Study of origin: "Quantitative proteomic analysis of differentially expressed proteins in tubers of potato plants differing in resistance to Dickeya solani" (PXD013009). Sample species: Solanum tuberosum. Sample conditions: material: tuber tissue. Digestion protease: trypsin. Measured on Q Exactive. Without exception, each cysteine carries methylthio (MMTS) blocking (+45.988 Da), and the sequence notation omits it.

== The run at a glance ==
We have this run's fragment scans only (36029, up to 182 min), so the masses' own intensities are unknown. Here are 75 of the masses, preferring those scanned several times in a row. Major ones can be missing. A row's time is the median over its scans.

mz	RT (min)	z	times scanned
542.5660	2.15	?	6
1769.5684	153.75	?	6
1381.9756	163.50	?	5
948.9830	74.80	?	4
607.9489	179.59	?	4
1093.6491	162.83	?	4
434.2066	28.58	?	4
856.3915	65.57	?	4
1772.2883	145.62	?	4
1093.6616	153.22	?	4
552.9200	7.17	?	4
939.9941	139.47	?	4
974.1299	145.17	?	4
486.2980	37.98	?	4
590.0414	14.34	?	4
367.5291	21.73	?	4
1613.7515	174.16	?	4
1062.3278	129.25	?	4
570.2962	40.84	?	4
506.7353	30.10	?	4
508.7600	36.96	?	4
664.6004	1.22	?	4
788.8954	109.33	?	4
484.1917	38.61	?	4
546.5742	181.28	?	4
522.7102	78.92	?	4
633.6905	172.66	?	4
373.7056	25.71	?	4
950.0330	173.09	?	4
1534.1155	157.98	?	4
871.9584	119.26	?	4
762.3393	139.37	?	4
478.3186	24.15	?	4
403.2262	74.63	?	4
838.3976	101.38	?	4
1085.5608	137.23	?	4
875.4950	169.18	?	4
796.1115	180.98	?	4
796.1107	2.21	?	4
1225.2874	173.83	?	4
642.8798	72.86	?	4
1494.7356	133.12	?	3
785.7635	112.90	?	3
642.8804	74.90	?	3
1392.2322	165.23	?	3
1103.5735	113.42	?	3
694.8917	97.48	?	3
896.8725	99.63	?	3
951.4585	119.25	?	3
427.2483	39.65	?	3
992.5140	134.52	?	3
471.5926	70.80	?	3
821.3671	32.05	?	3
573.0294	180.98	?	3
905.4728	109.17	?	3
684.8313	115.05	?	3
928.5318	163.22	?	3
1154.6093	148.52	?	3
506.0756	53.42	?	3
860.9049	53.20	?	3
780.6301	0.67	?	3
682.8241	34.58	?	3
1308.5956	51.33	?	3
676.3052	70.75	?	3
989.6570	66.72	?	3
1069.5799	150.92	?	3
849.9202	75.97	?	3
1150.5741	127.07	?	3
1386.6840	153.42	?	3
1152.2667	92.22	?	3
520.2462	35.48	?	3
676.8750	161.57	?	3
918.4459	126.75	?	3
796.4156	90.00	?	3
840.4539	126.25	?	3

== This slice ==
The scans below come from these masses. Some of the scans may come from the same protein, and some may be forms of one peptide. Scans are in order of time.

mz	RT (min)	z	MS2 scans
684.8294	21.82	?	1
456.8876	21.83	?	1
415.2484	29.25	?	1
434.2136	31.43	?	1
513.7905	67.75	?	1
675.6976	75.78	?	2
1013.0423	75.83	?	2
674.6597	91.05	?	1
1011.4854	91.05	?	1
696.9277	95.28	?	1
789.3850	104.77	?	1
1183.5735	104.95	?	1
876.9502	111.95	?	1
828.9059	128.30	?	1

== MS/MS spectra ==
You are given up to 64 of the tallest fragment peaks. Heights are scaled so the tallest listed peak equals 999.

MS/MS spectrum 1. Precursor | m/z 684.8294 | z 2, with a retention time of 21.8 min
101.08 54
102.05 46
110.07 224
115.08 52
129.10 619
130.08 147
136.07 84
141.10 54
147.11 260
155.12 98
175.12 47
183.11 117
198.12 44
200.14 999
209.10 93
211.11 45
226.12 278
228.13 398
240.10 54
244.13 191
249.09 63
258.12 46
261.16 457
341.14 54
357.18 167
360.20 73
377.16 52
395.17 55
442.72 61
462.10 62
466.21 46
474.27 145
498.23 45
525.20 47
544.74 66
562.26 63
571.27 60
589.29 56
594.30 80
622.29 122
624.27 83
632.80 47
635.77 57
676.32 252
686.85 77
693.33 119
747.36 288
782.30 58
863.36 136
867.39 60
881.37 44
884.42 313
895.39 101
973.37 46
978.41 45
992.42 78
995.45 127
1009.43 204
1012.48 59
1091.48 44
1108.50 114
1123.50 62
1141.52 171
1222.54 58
Fragment matches:
102.05: imm. E
110.07: imm. H
129.10: y1-H2O+
147.11: y1+
200.14: a2+
211.11: b2-NH3+
228.13: b2+
261.16: y2+
357.18: b3+
377.16: EQH-H2O internal
395.17: EQH internal
442.72: y8++
466.21: EQHA internal
474.27: y4+
498.23: y9-NH3++
562.26: y10-H2O++
571.27: y10++
589.29: y5+
594.30: a5+
622.29: b5+
676.32: y6+
693.33: b6+
747.36: y7+
867.39: y8-NH3+
884.42: y8+
895.39: b8+
992.42: b9-NH3+
995.45: y9-NH3+
1009.43: b9+
1012.48: y9+
1091.48: b10-NH3+
1108.50: b10+
1123.50: y10-H2O+
1141.52: y10+
1222.54: b11+
Candidate: NIEQHASDNVNK
Chance of being right: 99%
From: Small GTP-binding protein (KY290_038187, A0ABQ7TXQ3)

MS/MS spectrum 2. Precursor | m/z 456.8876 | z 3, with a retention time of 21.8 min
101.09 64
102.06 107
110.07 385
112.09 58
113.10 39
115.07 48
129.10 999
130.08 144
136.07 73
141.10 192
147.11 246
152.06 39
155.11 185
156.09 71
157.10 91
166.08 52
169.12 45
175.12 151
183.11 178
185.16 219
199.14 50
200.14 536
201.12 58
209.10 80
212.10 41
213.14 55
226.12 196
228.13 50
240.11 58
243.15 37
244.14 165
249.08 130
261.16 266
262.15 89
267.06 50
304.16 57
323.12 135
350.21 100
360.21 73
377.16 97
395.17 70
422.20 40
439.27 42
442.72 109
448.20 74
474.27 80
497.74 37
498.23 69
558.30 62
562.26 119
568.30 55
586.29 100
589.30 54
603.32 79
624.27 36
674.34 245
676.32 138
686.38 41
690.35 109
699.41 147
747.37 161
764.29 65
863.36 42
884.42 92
The same neutral mass as scan 1, in a different charge state and at about the same time. Shared peaks include scan 1's b2+, y2+, y4+, y5+, y6+, y7+, y8+ and y8++.
Fragment matches:
102.06: imm. E
110.07: imm. H
129.10: y1-H2O+
200.14: a2+
228.13: b2+
243.15: y2-H2O+
261.16: y2+
377.16: EQH-H2O internal
395.17: EQH internal
442.72: y8++
448.20: b8++
474.27: y4+
497.74: y9-H2O++
498.23: y9-NH3++
562.26: y10-H2O++
589.30: y5+
676.32: y6+
747.37: y7+
884.42: y8+
Candidate: NIEQHASDNVNK
Chance of being right: 99%
From: Small GTP-binding protein (KY290_038187, A0ABQ7TXQ3)

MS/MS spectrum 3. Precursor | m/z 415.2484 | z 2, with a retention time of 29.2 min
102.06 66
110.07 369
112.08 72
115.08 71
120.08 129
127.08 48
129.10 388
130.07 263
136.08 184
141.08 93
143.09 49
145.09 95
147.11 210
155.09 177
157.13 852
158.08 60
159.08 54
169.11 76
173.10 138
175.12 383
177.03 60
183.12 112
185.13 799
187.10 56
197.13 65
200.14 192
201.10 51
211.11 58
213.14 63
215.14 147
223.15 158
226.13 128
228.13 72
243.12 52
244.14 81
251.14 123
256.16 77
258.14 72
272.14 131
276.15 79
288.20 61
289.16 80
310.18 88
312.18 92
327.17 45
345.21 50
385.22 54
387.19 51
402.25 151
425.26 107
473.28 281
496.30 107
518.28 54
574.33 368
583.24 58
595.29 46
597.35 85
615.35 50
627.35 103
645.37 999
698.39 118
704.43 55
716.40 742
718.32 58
Fragment matches:
157.13: a2+
175.12: y1+
185.13: b2+
200.14: LN-CO internal
228.13: LN internal
272.14: y2-NH3+
289.16: y2+
385.22: y3-NH3+
402.25: y3+
473.28: y4+
574.33: y5+
627.35: y6-H2O+
645.37: y6+
698.39: y7-H2O+
716.40: y7+
Candidate: IAATALNR
Chance of being right: 70%
Lower-ranked matches: IAATAINR (prob. 30%)
I/L variants: identical fragment masses.
From: NADPH quinone oxidoreductase (LOC102583953, M1C1K7)

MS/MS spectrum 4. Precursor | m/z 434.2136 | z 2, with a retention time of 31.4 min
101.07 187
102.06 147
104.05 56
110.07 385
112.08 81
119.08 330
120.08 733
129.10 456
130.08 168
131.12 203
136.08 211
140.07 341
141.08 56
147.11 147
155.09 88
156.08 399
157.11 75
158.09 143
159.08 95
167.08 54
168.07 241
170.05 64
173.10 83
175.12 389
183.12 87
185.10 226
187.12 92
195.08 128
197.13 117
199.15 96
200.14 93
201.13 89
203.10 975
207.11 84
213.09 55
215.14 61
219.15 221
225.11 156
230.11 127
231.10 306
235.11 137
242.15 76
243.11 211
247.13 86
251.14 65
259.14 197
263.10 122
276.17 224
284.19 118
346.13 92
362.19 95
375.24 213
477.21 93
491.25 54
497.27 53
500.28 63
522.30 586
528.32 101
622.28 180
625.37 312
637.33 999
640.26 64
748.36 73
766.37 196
Fragment matches:
102.06: imm. E
120.08: imm. F
157.11: y1-H2O+
175.12: y1+
203.10: a2+
213.09: b2-H2O+
231.10: b2+
259.14: y2-NH3+
263.10: DF internal
276.17: y2+
346.13: b3+
375.24: y3+
522.30: y4+
637.33: y5+
748.36: y6-H2O+
766.37: y6+
Candidate: TEDFVTR
Chance of being right: 99%
From: NADPH quinone oxidoreductase (LOC102583953, M1C1K7)

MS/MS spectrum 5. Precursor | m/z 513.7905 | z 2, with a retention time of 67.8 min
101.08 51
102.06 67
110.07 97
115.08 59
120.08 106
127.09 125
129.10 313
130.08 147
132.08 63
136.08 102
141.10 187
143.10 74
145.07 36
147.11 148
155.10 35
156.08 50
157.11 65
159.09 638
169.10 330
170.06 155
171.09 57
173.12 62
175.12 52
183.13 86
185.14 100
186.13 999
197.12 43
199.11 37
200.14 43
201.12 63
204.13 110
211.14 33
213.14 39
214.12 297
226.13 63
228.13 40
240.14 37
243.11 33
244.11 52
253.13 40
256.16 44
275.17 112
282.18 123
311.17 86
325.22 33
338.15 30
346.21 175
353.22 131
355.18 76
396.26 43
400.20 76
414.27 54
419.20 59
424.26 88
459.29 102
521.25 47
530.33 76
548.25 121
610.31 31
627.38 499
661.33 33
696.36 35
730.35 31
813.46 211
Fragment matches:
129.10: y1-H2O+
147.11: y1+
159.09: imm. W
186.13: a2+
204.13: y2+
214.12: b2+
275.17: y3+
282.18: PAI internal
346.21: y4+
353.22: PAIA internal
355.18: WPA internal
400.20: b3+
424.26: PAIAA internal
459.29: y5+
530.33: y6+
627.38: y7+
813.46: y8+
Candidate: NVWPAIAAGK
Chance of being right: 99%
From: NADPH quinone oxidoreductase (LOC102583953, M1C1K7)

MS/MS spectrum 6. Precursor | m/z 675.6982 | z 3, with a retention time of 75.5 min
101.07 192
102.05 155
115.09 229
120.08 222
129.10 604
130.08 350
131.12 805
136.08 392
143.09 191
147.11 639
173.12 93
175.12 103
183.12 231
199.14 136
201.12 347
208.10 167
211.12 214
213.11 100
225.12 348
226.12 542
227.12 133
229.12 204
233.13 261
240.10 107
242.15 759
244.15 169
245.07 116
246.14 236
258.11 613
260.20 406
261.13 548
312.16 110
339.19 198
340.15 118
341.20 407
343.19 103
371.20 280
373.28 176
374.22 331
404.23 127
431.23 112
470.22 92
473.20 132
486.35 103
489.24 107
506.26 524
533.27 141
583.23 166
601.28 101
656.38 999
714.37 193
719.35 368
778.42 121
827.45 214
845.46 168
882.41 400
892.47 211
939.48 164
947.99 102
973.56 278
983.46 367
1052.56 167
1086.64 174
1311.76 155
Fragment matches:
102.05: imm. E
130.08: y1-NH3+
147.11: y1+
225.12: b2-NH3+
242.15: b2+
260.20: y2+
343.19: a3+
371.20: b3+
373.28: y3+
656.38: y11++
778.42: y13++
827.45: y7-H2O+
845.46: y7+
892.47: y15++
947.99: y16-NH3++
973.56: y8+
1086.64: y9+
1311.76: y11+
Candidate: LQEVEDPQIKDDEILIK
Chance of being right: 99%
From: NADPH quinone oxidoreductase (LOC102583953, M1C1K7)

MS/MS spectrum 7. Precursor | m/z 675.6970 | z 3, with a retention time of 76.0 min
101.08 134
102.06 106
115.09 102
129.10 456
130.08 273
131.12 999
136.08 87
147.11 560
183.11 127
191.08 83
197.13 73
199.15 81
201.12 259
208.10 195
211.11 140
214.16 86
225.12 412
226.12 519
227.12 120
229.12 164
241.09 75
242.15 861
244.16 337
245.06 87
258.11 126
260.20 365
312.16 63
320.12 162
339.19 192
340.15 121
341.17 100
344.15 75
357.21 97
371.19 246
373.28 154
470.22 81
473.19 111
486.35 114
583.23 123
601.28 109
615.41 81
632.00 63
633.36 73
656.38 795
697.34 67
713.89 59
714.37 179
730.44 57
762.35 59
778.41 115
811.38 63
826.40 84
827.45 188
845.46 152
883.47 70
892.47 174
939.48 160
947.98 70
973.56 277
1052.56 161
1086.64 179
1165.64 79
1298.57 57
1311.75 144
The same precursor as scan 6. Shared peaks include that scan's y3+, y7+, y8+, y9+, y11+, y11++, y13++ and y15++.
Fragment matches:
102.06: imm. E
130.08: y1-NH3+
147.11: y1+
201.12: EV-CO internal
211.11: EV-H2O internal
214.16: a2+
225.12: b2-NH3+
229.12: EV internal
242.15: b2+
258.11: QE internal
260.20: y2+
344.15: VED internal
357.21: y6-NH3++
371.19: b3+
373.28: y3+
473.19: EVED internal
615.41: y5+
656.38: y11++
713.89: y12++
730.44: y6+
778.41: y13++
811.38: b7+
827.45: y7-H2O+
845.46: y7+
883.47: y15-H2O++
892.47: y15++
947.98: y16-NH3++
973.56: y8+
1086.64: y9+
1311.75: y11+
Candidate: LQEVEDPQIKDDEILIK
Chance of being right: 99%
From: NADPH quinone oxidoreductase (LOC102583953, M1C1K7)

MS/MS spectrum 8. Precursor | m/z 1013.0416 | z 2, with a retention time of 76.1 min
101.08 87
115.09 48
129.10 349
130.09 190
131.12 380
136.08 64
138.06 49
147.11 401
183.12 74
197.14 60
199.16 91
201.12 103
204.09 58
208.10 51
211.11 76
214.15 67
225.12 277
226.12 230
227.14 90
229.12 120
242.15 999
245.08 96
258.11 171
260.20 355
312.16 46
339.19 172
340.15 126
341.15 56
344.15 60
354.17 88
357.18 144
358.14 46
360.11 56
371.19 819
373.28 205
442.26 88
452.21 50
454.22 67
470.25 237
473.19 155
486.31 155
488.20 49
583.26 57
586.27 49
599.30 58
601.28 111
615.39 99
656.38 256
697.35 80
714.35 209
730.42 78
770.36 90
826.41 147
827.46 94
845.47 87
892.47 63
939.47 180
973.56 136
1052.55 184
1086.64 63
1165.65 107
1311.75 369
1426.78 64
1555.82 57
The same neutral mass as scan 7, in a different charge state and at about the same time. Shared peaks include scan 7's y2+, y3+, y7+, y8+, y9+, y11+, y11++ and y15++.
Fragment matches:
130.09: y1-NH3+
147.11: y1+
201.12: EV-CO internal
214.15: a2+
225.12: b2-NH3+
229.12: EV internal
242.15: b2+
258.11: QE internal
260.20: y2+
354.17: b3-NH3+
357.18: QEV internal
371.19: b3+
373.28: y3+
473.19: EVED internal
488.20: KDDE internal
599.30: b5+
656.38: y11++
697.35: PQIKDD internal
770.36: b13++
827.46: y7-H2O+
845.47: y7+
892.47: y15++
973.56: y8+
1086.64: y9+
1311.75: y11+
1426.78: y12+
1555.82: y13+
Candidate: LQEVEDPQIKDDEILIK
Chance of being right: 99%
From: NADPH quinone oxidoreductase (LOC102583953, M1C1K7)

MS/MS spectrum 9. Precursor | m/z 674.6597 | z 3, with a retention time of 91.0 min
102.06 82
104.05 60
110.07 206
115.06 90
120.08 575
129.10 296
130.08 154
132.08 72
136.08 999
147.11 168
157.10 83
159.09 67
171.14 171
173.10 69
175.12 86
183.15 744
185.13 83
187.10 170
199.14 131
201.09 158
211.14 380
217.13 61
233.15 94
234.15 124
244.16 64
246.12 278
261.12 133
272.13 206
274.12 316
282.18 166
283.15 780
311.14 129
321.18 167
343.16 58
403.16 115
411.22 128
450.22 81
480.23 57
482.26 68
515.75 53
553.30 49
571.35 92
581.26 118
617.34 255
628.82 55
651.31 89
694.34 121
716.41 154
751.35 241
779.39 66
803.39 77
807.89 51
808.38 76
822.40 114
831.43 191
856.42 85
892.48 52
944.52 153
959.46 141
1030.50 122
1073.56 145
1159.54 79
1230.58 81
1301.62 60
Fragment matches:
102.06: imm. E
104.05: imm. M
110.07: imm. H
120.08: imm. F
136.08: imm. Y
147.11: y1+
183.15: PL-CO internal
185.13: LA internal
211.14: PL internal
282.18: PLA internal
283.15: a2+
311.14: b2+
321.18: y3+
343.16: AEAA internal
411.22: PLAE internal
450.22: y4+
480.23: y8++
482.26: PLAEA internal
515.75: y9++
553.30: PLAEAA internal
581.26: y5+
651.31: y12++
694.34: y6+
751.35: y14++
807.89: y15++
822.40: y7+
856.42: y16++
959.46: y8+
1030.50: y9+
1159.54: y10+
1230.58: y11+
1301.62: y12+
Candidate: YFPLAEAAEAHQLMESSK
Chance of being right: 99%
From: NADPH quinone oxidoreductase (LOC102583953, M1C1K7)

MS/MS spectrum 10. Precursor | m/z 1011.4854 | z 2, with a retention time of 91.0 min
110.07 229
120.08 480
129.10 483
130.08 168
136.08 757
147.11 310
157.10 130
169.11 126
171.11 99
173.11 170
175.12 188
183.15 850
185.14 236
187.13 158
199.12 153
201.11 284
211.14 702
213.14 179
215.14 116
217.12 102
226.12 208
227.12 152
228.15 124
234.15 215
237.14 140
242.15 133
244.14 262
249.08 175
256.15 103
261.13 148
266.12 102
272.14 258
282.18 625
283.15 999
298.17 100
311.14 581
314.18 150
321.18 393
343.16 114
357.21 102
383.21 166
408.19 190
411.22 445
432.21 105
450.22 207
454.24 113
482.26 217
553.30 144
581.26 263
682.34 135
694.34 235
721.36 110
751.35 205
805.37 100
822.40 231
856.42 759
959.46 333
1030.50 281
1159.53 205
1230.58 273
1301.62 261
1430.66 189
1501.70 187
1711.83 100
The same neutral mass as scan 9, in a different charge state and at about the same time. Shared peaks include scan 9's y7+, y8+, y9+, y10+, y11+, y12+, y14++ and y16++.
Fragment matches:
110.07: imm. H
120.08: imm. F
129.10: y1-H2O+
136.08: imm. Y
147.11: y1+
183.15: PL-CO internal
211.14: PL internal
217.12: y2-NH3+
234.15: y2+
282.18: PLA internal
283.15: a2+
311.14: b2+
321.18: y3+
343.16: AEAA internal
408.19: b3+
411.22: PLAE internal
432.21: y4-H2O+
450.22: y4+
482.26: PLAEA internal
553.30: PLAEAA internal
581.26: y5+
694.34: y6+
721.36: b6+
751.35: y14++
805.37: y7-NH3+
822.40: y7+
856.42: y16++
959.46: y8+
1030.50: y9+
1159.53: y10+
1230.58: y11+
1301.62: y12+
1430.66: y13+
1501.70: y14+
1711.83: y16+
Candidate: YFPLAEAAEAHQLMESSK
Chance of being right: 99%
From: NADPH quinone oxidoreductase (LOC102583953, M1C1K7)

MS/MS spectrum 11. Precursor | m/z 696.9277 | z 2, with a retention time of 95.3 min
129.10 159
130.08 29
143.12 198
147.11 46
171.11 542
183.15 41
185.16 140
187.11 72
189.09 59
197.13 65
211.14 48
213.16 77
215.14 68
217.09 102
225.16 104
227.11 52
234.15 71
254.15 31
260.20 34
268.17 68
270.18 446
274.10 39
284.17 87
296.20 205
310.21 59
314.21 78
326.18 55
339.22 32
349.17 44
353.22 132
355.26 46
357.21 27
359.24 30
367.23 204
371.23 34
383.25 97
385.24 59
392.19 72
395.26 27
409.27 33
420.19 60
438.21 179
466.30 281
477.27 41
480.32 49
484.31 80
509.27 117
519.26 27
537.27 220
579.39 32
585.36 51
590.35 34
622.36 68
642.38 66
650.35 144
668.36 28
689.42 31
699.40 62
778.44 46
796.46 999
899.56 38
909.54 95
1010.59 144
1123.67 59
Fragment matches:
143.12: a2+
147.11: y1+
171.11: b2+
211.14: IP internal
260.20: y2+
268.17: IPG internal
270.18: b3+
296.20: VIT-H2O internal
314.21: VIT internal
466.30: b5-H2O+
484.31: b5+
537.27: PGGPEV internal
579.39: b6-H2O+
585.36: y5+
642.38: y6+
699.40: y7+
778.44: y8-H2O+
796.46: y8+
909.54: y9+
1010.59: y10+
1123.67: y11+
Candidate: AVVITIPGGPEVLK
Chance of being right: 99%
From: NADPH quinone oxidoreductase (LOC102583953, M1C1K7)

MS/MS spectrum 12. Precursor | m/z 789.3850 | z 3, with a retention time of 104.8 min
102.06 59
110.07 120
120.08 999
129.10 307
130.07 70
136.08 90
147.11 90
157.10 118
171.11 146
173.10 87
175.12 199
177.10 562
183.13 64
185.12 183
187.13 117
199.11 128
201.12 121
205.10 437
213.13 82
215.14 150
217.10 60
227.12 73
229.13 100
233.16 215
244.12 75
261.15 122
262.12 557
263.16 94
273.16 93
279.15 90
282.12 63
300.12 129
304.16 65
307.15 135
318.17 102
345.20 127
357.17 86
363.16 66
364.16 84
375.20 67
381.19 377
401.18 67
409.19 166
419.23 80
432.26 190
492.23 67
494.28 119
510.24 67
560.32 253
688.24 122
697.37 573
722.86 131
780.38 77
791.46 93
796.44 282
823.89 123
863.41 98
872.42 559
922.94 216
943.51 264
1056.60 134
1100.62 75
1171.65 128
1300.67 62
Fragment matches:
110.07: imm. H
120.08: imm. F
175.12: y1+
177.10: a2+
199.11: TP internal
205.10: b2+
262.12: b3+
381.19: a4+
409.19: b4+
419.23: GFIT internal
432.26: y4+
560.32: y5+
697.37: y6+
722.86: y13++
780.38: y14++
796.44: y7+
823.89: y15++
863.41: y16-H2O++
872.42: y16++
922.94: y17++
943.51: y8+
1056.60: y9+
1300.67: y11+
Candidate: GFGFITPSDGSEDLFVHQSGIR
Chance of being right: 99%
From: Uncharacterized protein (KY290_038062, A0ABQ7TXD2)

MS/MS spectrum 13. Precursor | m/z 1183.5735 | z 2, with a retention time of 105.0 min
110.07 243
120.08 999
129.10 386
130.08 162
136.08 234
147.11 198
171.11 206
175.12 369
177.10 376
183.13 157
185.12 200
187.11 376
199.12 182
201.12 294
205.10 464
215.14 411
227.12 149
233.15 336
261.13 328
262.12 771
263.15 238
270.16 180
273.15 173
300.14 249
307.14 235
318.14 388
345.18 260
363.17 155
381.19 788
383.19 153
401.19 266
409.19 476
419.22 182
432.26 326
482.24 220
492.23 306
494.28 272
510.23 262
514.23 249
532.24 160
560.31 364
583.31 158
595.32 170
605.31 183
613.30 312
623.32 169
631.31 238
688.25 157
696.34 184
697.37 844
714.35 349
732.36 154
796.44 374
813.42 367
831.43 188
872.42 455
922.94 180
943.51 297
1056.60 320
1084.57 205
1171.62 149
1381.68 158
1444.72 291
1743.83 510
The same neutral mass as scan 12, at another charge and at about the same time. The peaks in common include scan 12's y4+, y5+, y6+, y7+, y8+, y9+, y16++ and y17++.
Fragment matches:
110.07: imm. H
120.08: imm. F
171.11: GI internal
175.12: y1+
177.10: a2+
205.10: b2+
262.12: b3+
381.19: a4+
409.19: b4+
432.26: y4+
560.31: y5+
595.32: a6+
605.31: b6-H2O+
623.32: b6+
697.37: y6+
714.35: y13-NH3++
796.44: y7+
872.42: y16++
922.94: y17++
943.51: y8+
1056.60: y9+
1171.62: y10+
1444.72: y13+
1743.83: y16+
Candidate: GFGFITPSDGSEDLFVHQSGIR
Chance of being right: 99%
From: Uncharacterized protein (KY290_038062, A0ABQ7TXD2)

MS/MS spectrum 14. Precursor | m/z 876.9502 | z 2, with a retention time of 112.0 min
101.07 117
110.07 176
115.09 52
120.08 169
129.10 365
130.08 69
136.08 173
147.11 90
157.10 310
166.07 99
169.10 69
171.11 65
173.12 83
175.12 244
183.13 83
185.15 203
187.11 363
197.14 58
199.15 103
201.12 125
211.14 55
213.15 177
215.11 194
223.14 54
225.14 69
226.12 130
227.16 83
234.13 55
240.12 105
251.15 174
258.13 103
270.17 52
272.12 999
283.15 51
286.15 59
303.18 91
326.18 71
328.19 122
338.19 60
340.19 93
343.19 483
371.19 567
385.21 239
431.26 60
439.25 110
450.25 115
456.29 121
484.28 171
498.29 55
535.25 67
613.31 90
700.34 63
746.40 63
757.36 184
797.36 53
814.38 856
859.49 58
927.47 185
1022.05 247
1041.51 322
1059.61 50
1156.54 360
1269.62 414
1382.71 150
Fragment matches:
120.08: imm. F
129.10: a2+
136.08: imm. Y
157.10: b2+
175.12: y1+
272.12: b3+
286.15: y2-NH3+
303.18: y2+
328.19: DVI internal
371.19: b4+
450.25: y3+
456.29: a5+
484.28: b5+
613.31: y4+
700.34: y5+
757.36: y6+
797.36: y7-NH3+
814.38: y7+
927.47: y8+
1041.51: y9+
1156.54: y10+
1269.62: y11+
1382.71: y12+
Candidate: GVDVILDNIGGSYFQR
Chance of being right: 99%
From: NADPH quinone oxidoreductase (LOC102583953, M1C1K7)

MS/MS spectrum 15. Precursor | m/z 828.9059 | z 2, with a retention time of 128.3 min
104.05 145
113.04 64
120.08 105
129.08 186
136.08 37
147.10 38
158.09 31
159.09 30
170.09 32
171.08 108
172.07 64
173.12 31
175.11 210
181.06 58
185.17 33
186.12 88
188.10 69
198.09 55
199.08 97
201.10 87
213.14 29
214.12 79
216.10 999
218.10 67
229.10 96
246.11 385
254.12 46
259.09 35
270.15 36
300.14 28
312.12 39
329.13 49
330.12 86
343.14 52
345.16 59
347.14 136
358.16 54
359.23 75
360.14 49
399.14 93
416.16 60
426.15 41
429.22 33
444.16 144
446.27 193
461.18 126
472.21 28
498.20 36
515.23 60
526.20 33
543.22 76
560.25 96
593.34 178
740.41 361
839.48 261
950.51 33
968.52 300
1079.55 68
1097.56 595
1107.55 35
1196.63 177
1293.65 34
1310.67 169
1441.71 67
Fragment matches:
104.05: imm. M
120.08: imm. F
158.09: y1-NH3+
188.10: a2+
198.09: b2-H2O+
216.10: b2+
259.09: EE internal
329.13: b3-H2O+
345.16: MNV internal
347.14: b3+
358.16: VEE internal
444.16: b4-NH3+
461.18: b4+
472.21: NVEE internal
543.22: b5-NH3+
560.25: b5+
593.34: y5+
740.41: y6+
839.48: y7+
950.51: y8-H2O+
968.52: y8+
1079.55: y9-H2O+
1097.56: y9+
1196.63: y10+
1293.65: y11-NH3+
1310.67: y11+
1441.71: y12+
Candidate: TNMNVEEVFFSIAR
Chance of being right: 99%
From: Small GTP-binding protein (KY290_038187, A0ABQ7TXQ3)

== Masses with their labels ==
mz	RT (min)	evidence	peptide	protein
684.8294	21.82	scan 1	NIEQHASDNVNK	Small GTP-binding protein (A0ABQ7TXQ3)
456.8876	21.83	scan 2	NIEQHASDNVNK	Small GTP-binding protein (A0ABQ7TXQ3)
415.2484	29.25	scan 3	IAATALNR (I or L uncertain)	NADPH quinone oxidoreductase (M1C1K7)
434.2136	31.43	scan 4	TEDFVTR	NADPH quinone oxidoreductase (M1C1K7)
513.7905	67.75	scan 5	NVWPAIAAGK	NADPH quinone oxidoreductase (M1C1K7)
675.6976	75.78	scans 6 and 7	LQEVEDPQIKDDEILIK	NADPH quinone oxidoreductase (M1C1K7)
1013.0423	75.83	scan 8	LQEVEDPQIKDDEILIK	NADPH quinone oxidoreductase (M1C1K7)
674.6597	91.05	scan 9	YFPLAEAAEAHQLMESSK	NADPH quinone oxidoreductase (M1C1K7)
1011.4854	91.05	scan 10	YFPLAEAAEAHQLMESSK	NADPH quinone oxidoreductase (M1C1K7)
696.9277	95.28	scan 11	AVVITIPGGPEVLK	NADPH quinone oxidoreductase (M1C1K7)
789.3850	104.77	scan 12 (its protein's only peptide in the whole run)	GFGFITPSDGSEDLFVHQSGIR	Uncharacterized protein (A0ABQ7TXD2) (rests on one peptide)
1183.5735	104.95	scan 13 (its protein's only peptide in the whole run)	GFGFITPSDGSEDLFVHQSGIR	Uncharacterized protein (A0ABQ7TXD2) (rests on one peptide)
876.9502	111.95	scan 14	GVDVILDNIGGSYFQR	NADPH quinone oxidoreductase (M1C1K7)
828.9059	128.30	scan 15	TNMNVEEVFFSIAR	Small GTP-binding protein (A0ABQ7TXQ3)

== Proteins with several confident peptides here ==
- Scans 1, 2 and 15: 2 peptides of Small GTP-binding protein (KY290_038187, A0ABQ7TXQ3). These scans cover residues 112-123 and 162-175 of its 216 residues.
- Scans 3, 4, 5, 6, 7, 8, 9, 10, 11 and 14: 7 peptides of NADPH quinone oxidoreductase (LOC102583953, M1C1K7). These scans cover residues 3-41, 193-199, 208-223, 282-291 and 299-316 of its 325 residues.